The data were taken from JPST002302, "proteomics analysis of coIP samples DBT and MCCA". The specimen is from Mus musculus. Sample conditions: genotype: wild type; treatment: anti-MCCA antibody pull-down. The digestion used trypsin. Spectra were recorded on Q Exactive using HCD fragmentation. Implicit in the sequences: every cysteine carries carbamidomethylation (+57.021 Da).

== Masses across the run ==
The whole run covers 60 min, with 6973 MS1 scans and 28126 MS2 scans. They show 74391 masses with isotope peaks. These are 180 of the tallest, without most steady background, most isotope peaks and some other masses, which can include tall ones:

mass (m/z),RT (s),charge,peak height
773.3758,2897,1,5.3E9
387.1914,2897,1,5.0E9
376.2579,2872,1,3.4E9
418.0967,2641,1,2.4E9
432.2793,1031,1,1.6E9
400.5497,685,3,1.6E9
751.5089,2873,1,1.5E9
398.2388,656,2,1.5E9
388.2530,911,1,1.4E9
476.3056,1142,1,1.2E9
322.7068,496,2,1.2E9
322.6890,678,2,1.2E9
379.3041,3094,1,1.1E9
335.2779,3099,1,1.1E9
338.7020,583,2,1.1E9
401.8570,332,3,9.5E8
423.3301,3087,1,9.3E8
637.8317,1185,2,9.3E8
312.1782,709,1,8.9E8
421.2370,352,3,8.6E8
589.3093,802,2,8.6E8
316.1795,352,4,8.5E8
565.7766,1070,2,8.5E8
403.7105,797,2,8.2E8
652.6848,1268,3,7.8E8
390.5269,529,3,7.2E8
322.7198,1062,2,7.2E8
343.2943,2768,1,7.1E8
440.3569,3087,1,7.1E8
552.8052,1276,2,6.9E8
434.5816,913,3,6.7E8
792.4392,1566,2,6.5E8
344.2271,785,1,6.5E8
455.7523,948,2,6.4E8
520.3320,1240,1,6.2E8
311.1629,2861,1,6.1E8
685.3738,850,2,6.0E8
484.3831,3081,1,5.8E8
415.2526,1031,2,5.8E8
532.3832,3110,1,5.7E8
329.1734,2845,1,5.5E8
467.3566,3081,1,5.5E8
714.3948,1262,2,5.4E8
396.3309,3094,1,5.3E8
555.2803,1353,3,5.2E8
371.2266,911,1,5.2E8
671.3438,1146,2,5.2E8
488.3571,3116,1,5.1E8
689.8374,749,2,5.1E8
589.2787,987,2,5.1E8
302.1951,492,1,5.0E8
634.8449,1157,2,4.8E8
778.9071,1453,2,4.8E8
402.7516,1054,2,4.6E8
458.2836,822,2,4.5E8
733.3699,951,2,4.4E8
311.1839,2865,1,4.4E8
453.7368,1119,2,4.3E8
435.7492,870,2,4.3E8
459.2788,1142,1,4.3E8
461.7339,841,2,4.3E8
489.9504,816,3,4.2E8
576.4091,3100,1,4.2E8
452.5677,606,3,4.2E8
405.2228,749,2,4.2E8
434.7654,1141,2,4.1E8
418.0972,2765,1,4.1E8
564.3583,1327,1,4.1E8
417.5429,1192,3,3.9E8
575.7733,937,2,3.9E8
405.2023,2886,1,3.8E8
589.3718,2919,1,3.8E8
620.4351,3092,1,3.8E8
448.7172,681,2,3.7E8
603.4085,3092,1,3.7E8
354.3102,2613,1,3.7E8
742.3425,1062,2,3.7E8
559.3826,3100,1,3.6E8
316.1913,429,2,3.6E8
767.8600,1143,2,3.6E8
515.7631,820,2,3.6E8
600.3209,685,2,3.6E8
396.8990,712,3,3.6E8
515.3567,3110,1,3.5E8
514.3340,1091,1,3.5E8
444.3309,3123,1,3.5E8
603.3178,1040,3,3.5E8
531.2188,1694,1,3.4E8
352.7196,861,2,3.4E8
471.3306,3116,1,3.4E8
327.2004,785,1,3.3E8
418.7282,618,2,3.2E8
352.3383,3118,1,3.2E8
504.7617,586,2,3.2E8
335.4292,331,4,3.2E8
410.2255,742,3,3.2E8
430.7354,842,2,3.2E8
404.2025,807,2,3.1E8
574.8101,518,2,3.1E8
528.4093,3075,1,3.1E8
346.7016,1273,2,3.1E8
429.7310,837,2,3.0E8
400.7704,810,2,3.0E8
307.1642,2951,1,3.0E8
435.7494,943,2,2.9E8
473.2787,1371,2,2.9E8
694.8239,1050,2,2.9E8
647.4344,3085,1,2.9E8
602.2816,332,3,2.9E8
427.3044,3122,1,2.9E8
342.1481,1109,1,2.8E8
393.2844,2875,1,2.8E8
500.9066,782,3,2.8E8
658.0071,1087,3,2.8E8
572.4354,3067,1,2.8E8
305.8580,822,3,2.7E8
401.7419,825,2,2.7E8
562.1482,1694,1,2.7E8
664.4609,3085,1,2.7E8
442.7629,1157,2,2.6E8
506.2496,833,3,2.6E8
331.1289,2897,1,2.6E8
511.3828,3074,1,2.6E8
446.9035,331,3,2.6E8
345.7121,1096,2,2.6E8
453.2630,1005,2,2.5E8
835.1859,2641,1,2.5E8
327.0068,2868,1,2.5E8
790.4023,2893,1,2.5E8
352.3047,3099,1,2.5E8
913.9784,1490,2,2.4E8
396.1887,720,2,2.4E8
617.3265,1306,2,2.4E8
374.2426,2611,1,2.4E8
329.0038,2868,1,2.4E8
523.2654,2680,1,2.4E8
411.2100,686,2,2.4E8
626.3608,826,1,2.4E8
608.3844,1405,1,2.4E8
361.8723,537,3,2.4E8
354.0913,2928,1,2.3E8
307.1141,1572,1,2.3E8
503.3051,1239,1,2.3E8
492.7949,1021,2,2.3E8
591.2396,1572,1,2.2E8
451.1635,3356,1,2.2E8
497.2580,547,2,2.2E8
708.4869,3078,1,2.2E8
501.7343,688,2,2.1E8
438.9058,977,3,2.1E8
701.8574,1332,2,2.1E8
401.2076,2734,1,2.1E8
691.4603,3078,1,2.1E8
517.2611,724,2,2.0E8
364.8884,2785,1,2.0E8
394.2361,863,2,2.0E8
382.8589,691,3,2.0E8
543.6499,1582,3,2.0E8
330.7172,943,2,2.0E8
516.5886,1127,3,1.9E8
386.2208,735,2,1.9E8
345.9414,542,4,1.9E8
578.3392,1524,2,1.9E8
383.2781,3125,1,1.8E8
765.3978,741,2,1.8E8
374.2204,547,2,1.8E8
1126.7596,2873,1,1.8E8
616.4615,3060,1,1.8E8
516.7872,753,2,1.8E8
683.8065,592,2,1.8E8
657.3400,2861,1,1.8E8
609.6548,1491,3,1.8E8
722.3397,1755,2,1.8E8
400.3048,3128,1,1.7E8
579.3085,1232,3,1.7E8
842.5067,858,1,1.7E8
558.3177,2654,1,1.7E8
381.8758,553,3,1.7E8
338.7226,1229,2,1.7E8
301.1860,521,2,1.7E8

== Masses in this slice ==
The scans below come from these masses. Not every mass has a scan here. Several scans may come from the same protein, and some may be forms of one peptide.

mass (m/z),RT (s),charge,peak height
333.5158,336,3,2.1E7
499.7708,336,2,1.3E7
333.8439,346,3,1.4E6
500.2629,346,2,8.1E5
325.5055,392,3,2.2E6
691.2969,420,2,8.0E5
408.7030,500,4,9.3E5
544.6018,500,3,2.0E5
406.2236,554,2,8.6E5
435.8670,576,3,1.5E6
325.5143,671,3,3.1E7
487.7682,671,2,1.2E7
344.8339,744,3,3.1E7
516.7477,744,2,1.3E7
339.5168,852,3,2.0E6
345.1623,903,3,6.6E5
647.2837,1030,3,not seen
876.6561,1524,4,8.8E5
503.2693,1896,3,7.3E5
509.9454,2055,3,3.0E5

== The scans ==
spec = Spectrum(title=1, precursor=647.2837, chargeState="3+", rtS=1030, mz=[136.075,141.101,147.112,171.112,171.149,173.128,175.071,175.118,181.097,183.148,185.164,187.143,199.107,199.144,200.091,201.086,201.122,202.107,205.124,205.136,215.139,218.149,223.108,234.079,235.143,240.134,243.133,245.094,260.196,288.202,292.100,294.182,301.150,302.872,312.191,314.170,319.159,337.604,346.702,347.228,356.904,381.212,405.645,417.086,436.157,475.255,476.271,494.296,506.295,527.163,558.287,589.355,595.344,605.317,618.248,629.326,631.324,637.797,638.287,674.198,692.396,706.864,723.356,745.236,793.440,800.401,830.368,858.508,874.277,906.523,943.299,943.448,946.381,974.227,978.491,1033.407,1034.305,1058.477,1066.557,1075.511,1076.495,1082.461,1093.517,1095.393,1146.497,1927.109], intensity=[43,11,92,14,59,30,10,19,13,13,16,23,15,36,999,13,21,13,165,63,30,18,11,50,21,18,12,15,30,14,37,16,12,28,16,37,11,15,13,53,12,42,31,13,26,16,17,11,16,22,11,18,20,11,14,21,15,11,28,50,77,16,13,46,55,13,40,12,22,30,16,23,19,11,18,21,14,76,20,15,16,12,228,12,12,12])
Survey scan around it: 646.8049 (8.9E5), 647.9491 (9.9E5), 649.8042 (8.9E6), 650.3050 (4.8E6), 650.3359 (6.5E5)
Fragment ions: immonium Y 136.075, y1+ 147.112, y2-NH3+ 201.122, y2+ 218.149, b5++ 337.604, y6++ 346.702, y3+ 381.212, y4+ 494.296, b4+ 527.163, y5+ 595.344, b5+ 674.198, y6+ 692.396, b6+ 745.236, y7+ 793.440, b7+ 874.277, y8+ 906.523, b8+ 1034.305, y9+ 1066.557
Interpretation: HN(deam)NCM(ox)AECLTPTIYAK 55%; HNN(deam)CM(ox)AECLTPTIYAK 40%
The doubt is over which residue is modified.
Source protein: Creatine kinase S-type, mitochondrial (Ckmt2, Q6P8J7)

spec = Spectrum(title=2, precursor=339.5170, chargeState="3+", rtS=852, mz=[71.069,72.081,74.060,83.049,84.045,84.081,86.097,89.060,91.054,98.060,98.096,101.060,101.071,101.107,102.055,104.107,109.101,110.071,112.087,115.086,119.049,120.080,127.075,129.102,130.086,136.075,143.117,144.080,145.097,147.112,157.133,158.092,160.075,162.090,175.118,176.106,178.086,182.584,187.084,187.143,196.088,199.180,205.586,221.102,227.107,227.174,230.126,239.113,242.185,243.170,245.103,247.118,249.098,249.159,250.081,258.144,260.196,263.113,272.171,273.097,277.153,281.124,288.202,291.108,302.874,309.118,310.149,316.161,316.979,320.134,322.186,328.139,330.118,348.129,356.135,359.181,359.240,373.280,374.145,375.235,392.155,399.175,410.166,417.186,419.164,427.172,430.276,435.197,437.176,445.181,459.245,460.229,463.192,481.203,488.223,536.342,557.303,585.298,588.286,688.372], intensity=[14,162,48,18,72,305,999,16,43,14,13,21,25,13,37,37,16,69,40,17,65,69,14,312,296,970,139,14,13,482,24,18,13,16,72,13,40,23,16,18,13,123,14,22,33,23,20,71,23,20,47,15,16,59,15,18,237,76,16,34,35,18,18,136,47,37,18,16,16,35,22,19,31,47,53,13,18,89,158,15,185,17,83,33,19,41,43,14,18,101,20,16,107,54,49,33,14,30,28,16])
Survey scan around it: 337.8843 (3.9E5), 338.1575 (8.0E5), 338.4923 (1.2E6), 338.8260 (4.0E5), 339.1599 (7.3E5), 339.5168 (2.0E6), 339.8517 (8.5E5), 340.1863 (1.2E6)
Fragment ions: y1++ 74.060, immonium E-H2O 84.045, immonium K-NH3 84.081, immonium L/I 86.097, immonium K 101.107, immonium E 102.055, immonium H 110.071, y1-H2O+ 129.102, y1-NH3+ 130.086, immonium Y 136.075, y1+ 147.112, y3++ 187.143, int(LI-CO) 199.180, b3++ 205.586, int(HT-H2O) 221.102, int(LI) 227.174, int(HT) 239.113, y2-H2O+ 242.185, y2-NH3+ 243.170, int(YL-CO) 249.159, y2+ 260.196, int(YL) 277.153, a2+ 281.124, b2-H2O+ 291.108, b2+ 309.118, int(HTA) 310.149, y3+ 373.280, b3-H2O+ 392.155, b3+ 410.166, b4-H2O+ 463.192, b4+ 481.203, y4+ 536.342
Interpretation: (ac)-EHTAYLIK 80%
Source protein: Cytochrome b-c1 complex subunit 1, mitochondrial (Uqcrc1, Q9CZ13), if the peptide is right

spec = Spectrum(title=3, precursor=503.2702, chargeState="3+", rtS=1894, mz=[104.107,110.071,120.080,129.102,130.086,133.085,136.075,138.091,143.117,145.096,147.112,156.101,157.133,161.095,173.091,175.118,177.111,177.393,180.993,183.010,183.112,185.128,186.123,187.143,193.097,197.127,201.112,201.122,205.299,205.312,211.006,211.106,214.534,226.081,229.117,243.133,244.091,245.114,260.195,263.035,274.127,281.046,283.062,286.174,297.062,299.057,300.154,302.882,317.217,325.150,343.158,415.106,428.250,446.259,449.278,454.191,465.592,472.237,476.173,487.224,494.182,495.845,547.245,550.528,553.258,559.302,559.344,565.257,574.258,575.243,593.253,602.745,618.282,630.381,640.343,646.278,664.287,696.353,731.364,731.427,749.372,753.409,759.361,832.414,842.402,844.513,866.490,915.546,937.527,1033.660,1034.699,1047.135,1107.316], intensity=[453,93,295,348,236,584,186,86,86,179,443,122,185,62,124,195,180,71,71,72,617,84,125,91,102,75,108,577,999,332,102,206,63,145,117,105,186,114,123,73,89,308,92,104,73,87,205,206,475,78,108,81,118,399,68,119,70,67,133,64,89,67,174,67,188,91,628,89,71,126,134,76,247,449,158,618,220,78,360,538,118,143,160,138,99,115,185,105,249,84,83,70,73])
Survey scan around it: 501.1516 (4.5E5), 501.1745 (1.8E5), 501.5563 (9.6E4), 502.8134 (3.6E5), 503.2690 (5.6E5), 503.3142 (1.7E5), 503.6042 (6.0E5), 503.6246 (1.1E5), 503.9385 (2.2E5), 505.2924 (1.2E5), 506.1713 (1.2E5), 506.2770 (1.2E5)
Fragment ions: y1-H2O+ 129.102, y1-NH3+ 130.086, y1+ 147.112, a2+ 201.122, b2-H2O+ 211.106, b2+ 229.117, y2+ 260.195, int(AIT) 286.174, int(LEG) 300.154, y3+ 317.217, y4-H2O+ 428.250, y4+ 446.259, y9-H2O++ 449.278, b4-H2O+ 476.173, b4+ 494.182, y5+ 559.344, a5+ 565.257, b5-H2O+ 575.243, b5+ 593.253, y6+ 630.381, y12++ 640.343, b6-H2O+ 646.278, b6+ 664.287, y7+ 731.427, b7-H2O+ 759.361, y8+ 844.513, y9+ 915.546
Interpretation: EVENVAITALEGLK + a sodium ion in place of a proton (+21.982 Da) (site open) 90%
Source protein: Creatine kinase S-type, mitochondrial (Ckmt2, Q6P8J7)

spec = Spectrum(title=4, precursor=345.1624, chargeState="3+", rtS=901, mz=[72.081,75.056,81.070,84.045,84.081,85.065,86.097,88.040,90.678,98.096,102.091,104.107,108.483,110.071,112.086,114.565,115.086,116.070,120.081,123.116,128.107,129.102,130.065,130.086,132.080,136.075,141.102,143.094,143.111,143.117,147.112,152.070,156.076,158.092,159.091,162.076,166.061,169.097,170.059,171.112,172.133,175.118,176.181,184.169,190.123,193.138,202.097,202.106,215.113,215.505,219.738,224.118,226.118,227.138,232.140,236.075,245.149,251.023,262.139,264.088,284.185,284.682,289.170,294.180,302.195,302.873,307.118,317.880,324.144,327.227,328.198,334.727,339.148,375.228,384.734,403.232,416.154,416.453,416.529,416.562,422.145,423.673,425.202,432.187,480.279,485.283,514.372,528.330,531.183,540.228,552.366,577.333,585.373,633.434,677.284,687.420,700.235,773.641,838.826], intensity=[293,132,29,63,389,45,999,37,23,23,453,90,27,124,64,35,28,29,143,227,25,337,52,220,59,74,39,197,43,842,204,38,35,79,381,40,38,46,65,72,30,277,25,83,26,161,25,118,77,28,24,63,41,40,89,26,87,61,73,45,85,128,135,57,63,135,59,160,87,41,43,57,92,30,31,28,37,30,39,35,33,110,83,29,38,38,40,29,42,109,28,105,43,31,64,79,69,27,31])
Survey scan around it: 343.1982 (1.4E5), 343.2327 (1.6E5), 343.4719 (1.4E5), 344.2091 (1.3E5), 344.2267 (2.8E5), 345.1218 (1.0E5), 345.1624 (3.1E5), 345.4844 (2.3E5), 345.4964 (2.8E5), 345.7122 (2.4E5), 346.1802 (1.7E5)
Fragment ions: immonium K-NH3 84.081, immonium L/I 86.097, immonium D 88.040, immonium H 110.071, y1-H2O+ 129.102, y1-NH3+ 130.086, immonium Y 136.075, a2+ 143.117, y1+ 147.112, immonium W 159.091, b2+ 171.112, y2+ 262.139, y5++ 339.148, int(HN(deam)Y) 416.154, y6-NH3++ 423.673, y3+ 425.202, y6++ 432.187, int(HN(deam)YD) 531.183, y4+ 540.228, y5+ 677.284
Interpretation: GIWHN(deam)YDK 90%
Source protein: Creatine kinase S-type, mitochondrial (Ckmt2, Q6P8J7)

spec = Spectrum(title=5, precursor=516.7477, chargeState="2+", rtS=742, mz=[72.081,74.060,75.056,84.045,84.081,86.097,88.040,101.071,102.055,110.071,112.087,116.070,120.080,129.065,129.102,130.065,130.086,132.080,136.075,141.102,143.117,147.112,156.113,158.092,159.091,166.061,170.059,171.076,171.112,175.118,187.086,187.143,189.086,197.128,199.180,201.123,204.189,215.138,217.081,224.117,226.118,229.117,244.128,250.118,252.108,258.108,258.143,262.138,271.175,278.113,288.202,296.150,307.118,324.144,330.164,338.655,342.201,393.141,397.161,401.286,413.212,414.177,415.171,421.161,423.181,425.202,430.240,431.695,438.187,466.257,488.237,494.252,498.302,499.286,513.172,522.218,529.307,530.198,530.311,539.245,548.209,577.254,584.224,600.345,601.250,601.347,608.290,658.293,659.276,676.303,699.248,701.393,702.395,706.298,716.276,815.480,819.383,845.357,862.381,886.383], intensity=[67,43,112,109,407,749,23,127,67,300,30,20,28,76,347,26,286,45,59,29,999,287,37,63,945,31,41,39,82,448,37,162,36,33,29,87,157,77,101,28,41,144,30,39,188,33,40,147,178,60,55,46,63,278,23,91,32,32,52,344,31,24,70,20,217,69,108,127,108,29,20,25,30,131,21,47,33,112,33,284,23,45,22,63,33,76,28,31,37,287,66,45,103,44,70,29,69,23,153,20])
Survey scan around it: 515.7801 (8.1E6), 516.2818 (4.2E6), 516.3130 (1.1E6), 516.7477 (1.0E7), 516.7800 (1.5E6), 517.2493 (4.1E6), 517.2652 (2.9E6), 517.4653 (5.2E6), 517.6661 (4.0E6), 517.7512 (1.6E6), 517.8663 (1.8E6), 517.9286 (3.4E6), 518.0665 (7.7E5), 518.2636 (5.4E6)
Relative to scan 4, this peptide measures about 0.98 Da lighter. Shared peaks include that scan's b2+, y1+, y2+ and y3+. Moved by the same mass, divided by the ion's charge: that scan's y4+ to 539.245, y5+ to 676.303, y5++ to 338.655, y6++ to 431.695.
Fragment ions: immonium K-NH3 84.081, immonium L/I 86.097, immonium D 88.040, immonium H 110.071, y1-H2O+ 129.102, y1-NH3+ 130.086, immonium Y 136.075, a2+ 143.117, y1+ 147.112, immonium W 159.091, b2+ 171.112, y2-H2O+ 244.128, int(NY-CO) 250.118, int(HN) 252.108, y2+ 262.138, int(NY) 278.113, int(WH-CO) 296.150, int(WH) 324.144, y5++ 338.655, int(NYD) 393.141, int(HNY) 415.171, y6-NH3++ 423.181, y3+ 425.202, y6++ 431.695, int(WHN) 438.187, a4+ 466.257, y7++ 488.237, b4+ 494.252, y4-NH3+ 522.218, int(HNYD) 530.198, y4+ 539.245, int(WHNY) 601.250, b5+ 608.290, y5-H2O+ 658.293, y5-NH3+ 659.276, y5+ 676.303, y6-NH3+ 845.357, y6+ 862.381, b7+ 886.383
Interpretation: GIWHNYDK 99%
Source protein: Creatine kinase S-type, mitochondrial (Ckmt2, Q6P8J7)
Looks chimeric with: TDLTAVPASR (2+), giving y1+ 175.118, b2+ 217.081, b3+ 330.164, y4+ 430.240, y5+ 529.307, y6+ 600.345, y7+ 701.393

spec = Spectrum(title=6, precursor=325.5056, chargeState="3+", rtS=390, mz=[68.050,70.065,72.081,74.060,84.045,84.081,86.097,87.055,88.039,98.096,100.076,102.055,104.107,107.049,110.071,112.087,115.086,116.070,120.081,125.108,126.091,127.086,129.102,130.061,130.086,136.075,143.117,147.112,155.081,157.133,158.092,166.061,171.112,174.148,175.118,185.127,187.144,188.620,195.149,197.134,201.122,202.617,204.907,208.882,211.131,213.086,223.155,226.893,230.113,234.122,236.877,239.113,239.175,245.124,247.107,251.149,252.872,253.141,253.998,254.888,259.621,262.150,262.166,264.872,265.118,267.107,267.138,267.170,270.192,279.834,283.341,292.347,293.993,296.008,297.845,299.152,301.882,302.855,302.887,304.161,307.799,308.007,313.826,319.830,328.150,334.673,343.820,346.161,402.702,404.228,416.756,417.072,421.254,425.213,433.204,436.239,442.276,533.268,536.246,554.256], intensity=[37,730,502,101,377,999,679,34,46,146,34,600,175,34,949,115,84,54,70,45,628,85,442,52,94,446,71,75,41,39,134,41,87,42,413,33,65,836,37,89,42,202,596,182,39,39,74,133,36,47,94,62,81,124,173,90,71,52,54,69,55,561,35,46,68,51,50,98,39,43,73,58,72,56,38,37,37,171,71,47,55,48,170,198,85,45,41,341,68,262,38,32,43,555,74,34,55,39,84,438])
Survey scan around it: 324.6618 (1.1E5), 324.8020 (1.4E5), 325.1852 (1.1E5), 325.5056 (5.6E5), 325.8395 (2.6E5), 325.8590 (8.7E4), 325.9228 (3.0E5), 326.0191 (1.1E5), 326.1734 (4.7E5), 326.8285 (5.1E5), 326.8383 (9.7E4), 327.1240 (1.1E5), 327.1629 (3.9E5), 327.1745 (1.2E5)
Fragment ions: immonium E-H2O 84.045, immonium K-NH3 84.081, immonium L/I 86.097, immonium E 102.055, immonium H 110.071, immonium R-NH3 112.087, immonium Y 136.075, a1+ 143.117, y1-NH3+ 158.092, b1+ 171.112, y1+ 175.118, b3-NH3++ 202.617, b3++ 211.131, y2-NH3+ 245.124, y2+ 262.150, b4-NH3++ 267.138, b2-NH3+ 267.170, p-NH3+++ 319.830, y5++ 346.161, y6++ 402.702, b3-NH3+ 404.228, b3+ 421.254, y3+ 425.213, b4-NH3+ 533.268, y4-H2O+ 536.246, y4+ 554.256
Interpretation: (ac)-KLHEYSR 75%; K(ac)LHEYSR 10%
The doubt is over which residue is modified.
Source protein: NADH dehydrogenase [ubiquinone] 1 alpha subcomplex subunit 10, mitochondrial (Ndufa10, Q99LC3)

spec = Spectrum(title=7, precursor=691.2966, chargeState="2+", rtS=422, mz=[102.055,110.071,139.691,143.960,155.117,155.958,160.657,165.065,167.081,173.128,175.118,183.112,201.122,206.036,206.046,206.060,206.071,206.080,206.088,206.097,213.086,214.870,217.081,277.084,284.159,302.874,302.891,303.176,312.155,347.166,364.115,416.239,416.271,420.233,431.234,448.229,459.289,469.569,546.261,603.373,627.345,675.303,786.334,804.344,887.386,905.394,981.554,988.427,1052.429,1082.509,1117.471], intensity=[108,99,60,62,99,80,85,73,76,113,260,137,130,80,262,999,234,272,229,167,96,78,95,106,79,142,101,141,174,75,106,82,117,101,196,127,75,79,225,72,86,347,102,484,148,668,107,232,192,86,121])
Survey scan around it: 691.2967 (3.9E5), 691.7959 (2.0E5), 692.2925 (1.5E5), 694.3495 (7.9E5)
Fragment ions: immonium E 102.055, a2+ 173.128, y1+ 175.118, b2-H2O+ 183.112, b2+ 201.122, y2+ 303.176, b3-H2O+ 312.155, int(SEM(ox)) 364.115, y3+ 431.234, y4+ 546.261, y5+ 675.303, y6-H2O+ 786.334, y6+ 804.344, y7-H2O+ 887.386, y7+ 905.394, y8-CH4SO+ 988.427, y8+ 1052.429, y9-CH4SO+ 1117.471
Interpretation: LSEM(ox)TEQ(deam)DQQR 99%
Source protein: Creatine kinase S-type, mitochondrial (Ckmt2, Q6P8J7)

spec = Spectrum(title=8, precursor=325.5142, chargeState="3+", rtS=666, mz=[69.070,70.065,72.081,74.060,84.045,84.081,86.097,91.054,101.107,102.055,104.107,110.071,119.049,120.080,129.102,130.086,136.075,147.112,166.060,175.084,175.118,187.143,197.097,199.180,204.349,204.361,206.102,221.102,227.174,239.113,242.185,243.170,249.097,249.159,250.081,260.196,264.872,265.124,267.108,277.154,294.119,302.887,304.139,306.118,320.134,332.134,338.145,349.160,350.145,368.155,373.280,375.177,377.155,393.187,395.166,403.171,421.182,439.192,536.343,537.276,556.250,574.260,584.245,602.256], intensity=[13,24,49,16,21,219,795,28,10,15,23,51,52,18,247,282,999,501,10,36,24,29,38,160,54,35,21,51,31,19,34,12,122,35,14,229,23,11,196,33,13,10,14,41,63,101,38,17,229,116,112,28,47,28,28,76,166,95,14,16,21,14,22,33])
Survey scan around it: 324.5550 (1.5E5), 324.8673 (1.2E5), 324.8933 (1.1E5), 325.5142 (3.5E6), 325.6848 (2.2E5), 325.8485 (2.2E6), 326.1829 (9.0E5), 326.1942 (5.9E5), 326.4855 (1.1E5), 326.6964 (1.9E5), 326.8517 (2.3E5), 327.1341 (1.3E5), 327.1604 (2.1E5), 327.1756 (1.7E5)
Fragment ions: y1++ 74.060, immonium E-H2O 84.045, immonium K-NH3 84.081, immonium L/I 86.097, immonium K 101.107, a1+ 102.055, immonium H 110.071, y1-H2O+ 129.102, y1-NH3+ 130.086, immonium Y 136.075, y1+ 147.112, y3++ 187.143, int(LI-CO) 199.180, int(LI) 227.174, a2+ 239.113, y2-H2O+ 242.185, y2-NH3+ 243.170, b2-H2O+ 249.097, int(YL-CO) 249.159, y2+ 260.196, b2+ 267.108, int(YL) 277.154, b3-H2O+ 350.145, b3+ 368.155, y3+ 373.280, b4-H2O+ 421.182, b4+ 439.192, y4+ 536.343, a5+ 574.260, b5-H2O+ 584.245, b5+ 602.256
Interpretation: EHTAYLIK 99%
Source protein: Cytochrome b-c1 complex subunit 1, mitochondrial (Uqcrc1, Q9CZ13)

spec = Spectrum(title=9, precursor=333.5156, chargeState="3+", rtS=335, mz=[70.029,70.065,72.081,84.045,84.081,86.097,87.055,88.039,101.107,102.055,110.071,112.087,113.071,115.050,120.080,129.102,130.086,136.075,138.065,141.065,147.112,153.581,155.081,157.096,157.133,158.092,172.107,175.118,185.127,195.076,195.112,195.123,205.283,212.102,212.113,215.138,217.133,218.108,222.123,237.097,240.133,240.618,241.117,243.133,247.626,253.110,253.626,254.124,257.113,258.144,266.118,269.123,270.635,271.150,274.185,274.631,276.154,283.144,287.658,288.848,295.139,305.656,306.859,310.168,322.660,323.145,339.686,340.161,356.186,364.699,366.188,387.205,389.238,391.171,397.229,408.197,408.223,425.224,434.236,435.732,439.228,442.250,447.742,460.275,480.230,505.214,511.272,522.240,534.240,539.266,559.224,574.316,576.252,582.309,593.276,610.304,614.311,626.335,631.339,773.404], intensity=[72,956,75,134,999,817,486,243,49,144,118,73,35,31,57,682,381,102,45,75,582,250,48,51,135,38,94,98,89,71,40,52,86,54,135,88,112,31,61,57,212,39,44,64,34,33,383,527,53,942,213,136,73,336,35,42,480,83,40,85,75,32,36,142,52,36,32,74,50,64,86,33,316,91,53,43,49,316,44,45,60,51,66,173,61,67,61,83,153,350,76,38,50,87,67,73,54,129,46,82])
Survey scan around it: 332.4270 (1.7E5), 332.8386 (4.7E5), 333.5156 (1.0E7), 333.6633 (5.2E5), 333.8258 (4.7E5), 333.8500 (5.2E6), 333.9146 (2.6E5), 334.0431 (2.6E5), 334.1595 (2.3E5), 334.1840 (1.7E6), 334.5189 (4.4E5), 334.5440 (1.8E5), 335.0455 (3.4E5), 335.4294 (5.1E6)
Fragment ions: immonium P 70.065, immonium E-H2O 84.045, immonium K-NH3 84.081, immonium L/I 86.097, a1+ 87.055, immonium K 101.107, immonium E 102.055, immonium R-NH3 112.087, y1-H2O+ 129.102, y1-NH3+ 130.086, y1+ 147.112, int(PG) 155.081, int(AL-CO) 157.133, int(AL) 185.127, y3++ 195.123, int(LE-CO) 215.138, int(LE) 243.133, b2-NH3+ 254.124, y2-H2O+ 258.144, int(PGN) 269.123, b2+ 271.150, y2+ 276.154, b6++ 305.656, int(PGNA) 340.161, y7-NH3++ 356.186, y7++ 364.699, y3+ 389.238, a4+ 397.229, b4-NH3+ 408.197, b4+ 425.224, y8-NH3++ 434.236, y4+ 460.275, a5+ 511.272, b5-NH3+ 522.240, b5+ 539.266, y5+ 574.316, a6+ 582.309, b6-NH3+ 593.276, b6+ 610.304, y6-NH3+ 614.311, y6+ 631.339
Interpretation: NRPGNALEK 99%
Source protein: Cytochrome b-c1 complex subunit 1, mitochondrial (Uqcrc1, Q9CZ13)

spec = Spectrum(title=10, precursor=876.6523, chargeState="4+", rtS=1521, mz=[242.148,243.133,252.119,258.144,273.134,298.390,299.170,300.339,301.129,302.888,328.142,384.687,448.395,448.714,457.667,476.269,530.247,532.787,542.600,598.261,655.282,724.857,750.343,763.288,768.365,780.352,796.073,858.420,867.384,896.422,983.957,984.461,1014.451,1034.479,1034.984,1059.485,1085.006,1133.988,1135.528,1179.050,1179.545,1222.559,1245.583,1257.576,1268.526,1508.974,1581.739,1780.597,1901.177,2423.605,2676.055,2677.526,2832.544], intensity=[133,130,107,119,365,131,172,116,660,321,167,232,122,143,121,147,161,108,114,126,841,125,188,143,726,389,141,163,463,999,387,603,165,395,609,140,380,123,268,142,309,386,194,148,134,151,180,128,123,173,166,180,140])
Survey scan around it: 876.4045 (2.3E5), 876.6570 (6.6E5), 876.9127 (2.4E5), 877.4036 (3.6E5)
Fragment ions: int(IQ) 242.148, int(IE) 243.133, y2-H2O+ 258.144, a2+ 273.134, int(GIQ) 299.170, b2+ 301.129, b6++ 328.142, b7++ 384.687, b8++ 448.714, y4+ 476.269, b9++ 530.247, b5+ 598.261, b6+ 655.282, b7+ 768.365, y7+ 780.352, y8+ 867.384, b8+ 896.422, y18++ 983.957, y18++ iso1 984.461, y9+ 1014.451, y19++ 1034.479, y19++ iso1 1034.984, b9+ 1059.485, y20++ 1085.006, y21++ 1135.528, y22++ 1179.050, y22++ iso1 1179.545, y23++ 1222.559, y14+ 1581.739
Interpretation: HYPEAGIQYSSTTTGDGRPLDIEFSGSCSLEK picked at isotope +1 40%
Source protein: NADH dehydrogenase [ubiquinone] 1 alpha subcomplex subunit 10, mitochondrial (Ndufa10, Q99LC3), if the peptide is right

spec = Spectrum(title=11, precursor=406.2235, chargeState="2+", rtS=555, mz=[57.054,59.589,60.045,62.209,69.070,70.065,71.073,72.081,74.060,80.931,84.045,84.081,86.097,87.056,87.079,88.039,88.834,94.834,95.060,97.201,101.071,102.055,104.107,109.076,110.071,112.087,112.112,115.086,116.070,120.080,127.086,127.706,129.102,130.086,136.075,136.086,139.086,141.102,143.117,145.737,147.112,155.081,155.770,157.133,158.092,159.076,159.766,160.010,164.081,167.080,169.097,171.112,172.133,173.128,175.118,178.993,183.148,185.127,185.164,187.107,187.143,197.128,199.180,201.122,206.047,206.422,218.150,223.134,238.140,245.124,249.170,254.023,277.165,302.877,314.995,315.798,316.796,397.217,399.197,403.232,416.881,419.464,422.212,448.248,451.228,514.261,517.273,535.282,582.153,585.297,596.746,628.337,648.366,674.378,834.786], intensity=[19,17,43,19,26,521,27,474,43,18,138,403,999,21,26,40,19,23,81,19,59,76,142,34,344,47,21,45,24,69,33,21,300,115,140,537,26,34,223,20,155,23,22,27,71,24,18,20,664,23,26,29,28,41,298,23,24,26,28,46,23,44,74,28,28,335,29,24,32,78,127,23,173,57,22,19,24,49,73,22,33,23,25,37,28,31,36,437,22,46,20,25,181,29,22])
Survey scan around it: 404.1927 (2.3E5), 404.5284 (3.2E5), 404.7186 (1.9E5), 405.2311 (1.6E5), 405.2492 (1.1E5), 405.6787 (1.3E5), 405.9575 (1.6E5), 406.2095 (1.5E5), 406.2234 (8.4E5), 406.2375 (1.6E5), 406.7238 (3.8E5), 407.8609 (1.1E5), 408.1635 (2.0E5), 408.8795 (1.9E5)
Fragment ions: immonium S 60.045, immonium V 72.081, immonium L/I 86.097, immonium H 110.071, immonium R-NH3 112.087, a1+ 136.086, y1-NH3+ 158.092, b1+ 164.081, int(SV-H2O) 169.097, int(LS-CO) 173.128, y1+ 175.118, int(SV) 187.107, int(LS) 201.122, y2-NH3+ 245.124, a2+ 249.170, b2+ 277.165, p-H2O++ 397.217, y4+ 448.248, b4+ 451.228, y5-H2O+ 517.273, y5+ 535.282, y6+ 648.366
Interpretation: (+26)-HLSSVSR 80%
Source protein: Cytochrome b-c1 complex subunit 1, mitochondrial (Uqcrc1, Q9CZ13), if the peptide is right

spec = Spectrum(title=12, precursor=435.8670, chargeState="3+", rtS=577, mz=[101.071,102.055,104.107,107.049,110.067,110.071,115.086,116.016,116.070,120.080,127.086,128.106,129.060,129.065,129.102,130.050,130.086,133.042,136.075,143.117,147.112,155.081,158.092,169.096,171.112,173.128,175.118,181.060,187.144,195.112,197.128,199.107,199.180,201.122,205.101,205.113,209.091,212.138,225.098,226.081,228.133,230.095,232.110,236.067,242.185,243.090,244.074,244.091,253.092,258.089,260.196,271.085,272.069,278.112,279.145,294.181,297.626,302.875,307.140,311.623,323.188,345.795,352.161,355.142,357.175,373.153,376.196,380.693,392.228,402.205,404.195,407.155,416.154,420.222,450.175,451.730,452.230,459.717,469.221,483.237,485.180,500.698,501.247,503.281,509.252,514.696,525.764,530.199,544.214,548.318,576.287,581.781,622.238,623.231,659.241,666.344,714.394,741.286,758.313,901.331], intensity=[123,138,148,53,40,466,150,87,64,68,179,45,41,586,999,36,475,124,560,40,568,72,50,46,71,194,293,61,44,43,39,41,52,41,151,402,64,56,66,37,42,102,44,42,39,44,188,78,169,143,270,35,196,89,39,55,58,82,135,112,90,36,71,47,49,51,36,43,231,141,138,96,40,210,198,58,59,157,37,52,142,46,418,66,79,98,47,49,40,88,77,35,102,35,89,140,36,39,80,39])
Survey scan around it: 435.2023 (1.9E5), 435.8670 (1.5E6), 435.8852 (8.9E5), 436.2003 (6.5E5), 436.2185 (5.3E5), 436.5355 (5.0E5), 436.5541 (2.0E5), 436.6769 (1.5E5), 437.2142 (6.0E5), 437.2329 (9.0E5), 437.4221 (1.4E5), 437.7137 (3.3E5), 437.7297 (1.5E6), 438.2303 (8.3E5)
Fragment ions: a1+ 101.071, immonium E 102.055, immonium H 110.071, y1-H2O+ 129.102, y1-NH3+ 130.086, immonium C(cam) 133.042, immonium Y 136.075, y1+ 147.112, y2-H2O+ 242.185, y2+ 260.196, b2-H2O+ 271.085, b2-NH3+ 272.069, b5-H2O++ 311.623, int(VDH) 352.161, int(NEI) 357.175, y6++ 402.205, int(YNE) 407.155, int(DHY) 416.154, b7-H2O++ 450.175, y7++ 459.717, b4-H2O+ 485.180, y4+ 503.281, y8++ 509.252, b8-H2O++ 514.696, int(DHYN) 530.199, int(HYNE) 544.214, b5-H2O+ 622.238, y5+ 666.344
Interpretation: QCVDHYNEIK 99%
Source protein: NADH dehydrogenase [ubiquinone] 1 alpha subcomplex subunit 10, mitochondrial (Ndufa10, Q99LC3)

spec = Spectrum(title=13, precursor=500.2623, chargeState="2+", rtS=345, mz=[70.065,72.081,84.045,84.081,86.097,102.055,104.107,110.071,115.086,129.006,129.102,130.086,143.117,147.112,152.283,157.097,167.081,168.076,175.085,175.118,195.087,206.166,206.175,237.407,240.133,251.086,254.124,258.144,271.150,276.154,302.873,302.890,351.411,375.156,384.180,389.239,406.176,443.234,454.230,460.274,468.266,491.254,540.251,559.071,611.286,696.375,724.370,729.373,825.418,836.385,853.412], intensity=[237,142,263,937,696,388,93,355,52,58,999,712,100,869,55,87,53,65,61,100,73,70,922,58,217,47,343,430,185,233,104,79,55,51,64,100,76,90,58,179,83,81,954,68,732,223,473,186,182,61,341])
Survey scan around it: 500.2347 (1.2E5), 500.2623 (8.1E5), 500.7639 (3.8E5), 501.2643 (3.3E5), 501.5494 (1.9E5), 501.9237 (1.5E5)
Compared with scan 9, the neutral mass is about 0.99 Da heavier. The peaks in common include scan 9's b2+, y1+, y2+, y3+ and y4+. Shifted by that mass: scan 9's b5+ to 540.251, b6+ to 611.286.
Fragment ions: immonium P 70.065, immonium E-H2O 84.045, immonium K-NH3 84.081, immonium L/I 86.097, immonium E 102.055, y1-H2O+ 129.102, y1-NH3+ 130.086, y1+ 147.112, b2-NH3+ 254.124, y2-H2O+ 258.144, b2+ 271.150, y2+ 276.154, y3+ 389.239, int(PGN(deam)AL) 454.230, y4+ 460.274, p-H2O++ 491.254, b5+ 540.251, b6+ 611.286, a7+ 696.375, b7+ 724.370, y7+ 729.373, a8+ 825.418, b8-NH3+ 836.385, b8+ 853.412
Interpretation: NRPGN(deam)ALEK 98%
Source protein: Cytochrome b-c1 complex subunit 1, mitochondrial (Uqcrc1, Q9CZ13)

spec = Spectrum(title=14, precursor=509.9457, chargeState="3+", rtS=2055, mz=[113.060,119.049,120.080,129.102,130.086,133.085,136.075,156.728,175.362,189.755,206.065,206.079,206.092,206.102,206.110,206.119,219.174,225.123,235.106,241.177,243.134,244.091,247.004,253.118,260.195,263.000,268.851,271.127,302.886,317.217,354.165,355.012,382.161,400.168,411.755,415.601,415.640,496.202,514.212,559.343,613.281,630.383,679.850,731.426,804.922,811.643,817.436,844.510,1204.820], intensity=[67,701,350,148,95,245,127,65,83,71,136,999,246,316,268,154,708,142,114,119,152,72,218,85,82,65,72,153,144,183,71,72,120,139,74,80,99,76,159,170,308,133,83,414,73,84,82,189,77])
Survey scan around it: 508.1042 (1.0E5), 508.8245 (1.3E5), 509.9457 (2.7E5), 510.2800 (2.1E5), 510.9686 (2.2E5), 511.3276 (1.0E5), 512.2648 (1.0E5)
Against scan 3, this peptide measures about 20.03 Da heavier. Recurring here: scan 3's y2+, y3+, y5+, y6+, y7+ and y8+. Shifted by that mass: scan 3's b4+ to 514.212, b5+ to 613.281.
Fragment ions: y1-H2O+ 129.102, y1-NH3+ 130.086, a2+ 243.134, b2-H2O+ 253.118, y2+ 260.195, b2+ 271.127, y3+ 317.217, b3-H2O+ 382.161, b3+ 400.168, b4-H2O+ 496.202, b4+ 514.212, y5+ 559.343, b5+ 613.281, y6+ 630.383, y7+ 731.426, y8+ 844.510
Interpretation: (ac)-EVENVAITALEGLK 80%
Source protein: Creatine kinase S-type, mitochondrial (Ckmt2, Q6P8J7), if the peptide is right

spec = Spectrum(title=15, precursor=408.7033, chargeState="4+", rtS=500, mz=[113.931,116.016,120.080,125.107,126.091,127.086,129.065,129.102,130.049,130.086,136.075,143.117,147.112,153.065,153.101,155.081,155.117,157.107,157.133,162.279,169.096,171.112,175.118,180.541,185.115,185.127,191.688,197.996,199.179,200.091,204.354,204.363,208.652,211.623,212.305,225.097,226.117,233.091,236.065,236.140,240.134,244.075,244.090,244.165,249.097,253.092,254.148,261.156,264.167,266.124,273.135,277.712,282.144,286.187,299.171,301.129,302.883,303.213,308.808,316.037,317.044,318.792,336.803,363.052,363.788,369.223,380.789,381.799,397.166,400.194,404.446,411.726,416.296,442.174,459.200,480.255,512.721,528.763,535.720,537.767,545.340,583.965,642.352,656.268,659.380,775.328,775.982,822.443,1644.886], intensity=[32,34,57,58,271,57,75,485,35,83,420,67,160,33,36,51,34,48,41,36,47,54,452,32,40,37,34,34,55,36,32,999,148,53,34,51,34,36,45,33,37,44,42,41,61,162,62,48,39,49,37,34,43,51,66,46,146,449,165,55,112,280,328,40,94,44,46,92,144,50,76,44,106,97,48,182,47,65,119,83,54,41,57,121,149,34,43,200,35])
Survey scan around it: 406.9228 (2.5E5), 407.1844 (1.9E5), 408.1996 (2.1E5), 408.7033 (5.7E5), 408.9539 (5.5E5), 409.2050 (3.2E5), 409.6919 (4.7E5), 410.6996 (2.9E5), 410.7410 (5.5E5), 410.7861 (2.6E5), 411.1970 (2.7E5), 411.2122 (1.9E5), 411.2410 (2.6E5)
Fragment ions: immonium Y 136.075, a1+ 143.117, y1-H2O+ 157.107, b1+ 171.112, y1+ 175.118, y3++ 208.652, y4-H2O++ 264.167, b2-NH3+ 282.144, y2-NH3+ 286.187, b2+ 299.171, y2+ 303.213, b6-NH3++ 397.166, p-NH3++++ 404.446, y6++ 411.726, y3+ 416.296, b3-NH3+ 442.174, b3+ 459.200, y7++ 480.255, y8-H2O++ 528.763, b8-NH3++ 535.720, y8++ 537.767, y4+ 545.340, y5-NH3+ 642.352, b5-NH3+ 656.268, y5+ 659.380, y6+ 822.443
Interpretation: (ac)-KQCVDHYNEIKR 85%
Source protein: NADH dehydrogenase [ubiquinone] 1 alpha subcomplex subunit 10, mitochondrial (Ndufa10, Q99LC3)

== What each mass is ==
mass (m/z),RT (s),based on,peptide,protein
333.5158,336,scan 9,NRPGNALEK,Uqcrc1
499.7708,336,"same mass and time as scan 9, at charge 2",NRPGNALEK,Uqcrc1
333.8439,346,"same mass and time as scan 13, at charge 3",NRPGN(deam)ALEK,Uqcrc1
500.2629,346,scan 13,NRPGN(deam)ALEK,Uqcrc1
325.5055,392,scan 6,(ac)-KLHEYSR (site uncertain),Ndufa10
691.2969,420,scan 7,LSEM(ox)TEQ(deam)DQQR,Ckmt2
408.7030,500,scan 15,(ac)-KQCVDHYNEIKR,Ndufa10
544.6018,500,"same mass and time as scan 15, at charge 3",(ac)-KQCVDHYNEIKR,Ndufa10
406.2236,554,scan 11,(+26)-HLSSVSR (uncertain),"Uqcrc1, if the peptide is right"
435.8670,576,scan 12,QCVDHYNEIK,Ndufa10
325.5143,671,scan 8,EHTAYLIK,Uqcrc1
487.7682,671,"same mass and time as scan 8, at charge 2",EHTAYLIK,Uqcrc1
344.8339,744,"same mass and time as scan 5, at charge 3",GIWHNYDK,Ckmt2
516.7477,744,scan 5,GIWHNYDK,Ckmt2
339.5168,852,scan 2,(ac)-EHTAYLIK (uncertain),"Uqcrc1, if the peptide is right"
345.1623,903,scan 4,GIWHN(deam)YDK,Ckmt2
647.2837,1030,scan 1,HN(deam)NCM(ox)AECLTPTIYAK (site uncertain),Ckmt2
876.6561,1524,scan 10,HYPEAGIQYSSTTTGDGRPLDIEFSGSCSLEK picked at isotope +1 (only a guess),"Ndufa10, if the peptide is right"
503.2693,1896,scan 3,EVENVAITALEGLK + a sodium ion in place of a proton (+21.982 Da) (site open),Ckmt2
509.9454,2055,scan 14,(ac)-EVENVAITALEGLK (uncertain),"Ckmt2, if the peptide is right"

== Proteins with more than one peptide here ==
- Scans 1, 3, 4, 5 and 7: 4 peptides of Creatine kinase S-type, mitochondrial (Ckmt2, Q6P8J7). These scans cover residues 60-75, 187-200, 210-220 and 250-257 of its 419 residues. Scan 14 may belong here too.
- Scans 6, 12 and 15: 3 peptides of NADH dehydrogenase [ubiquinone] 1 alpha subcomplex subunit 10, mitochondrial (Ndufa10, Q99LC3). These scans cover residues 52-58 and 181-192 of its 355 residues. Scan 10 may belong here too.
- Scans 8, 9 and 13: 2 peptides of Cytochrome b-c1 complex subunit 1, mitochondrial (Uqcrc1, Q9CZ13). These scans cover residues 103-111 and 127-134 of its 480 residues. Scans 2 and 11 may belong here too.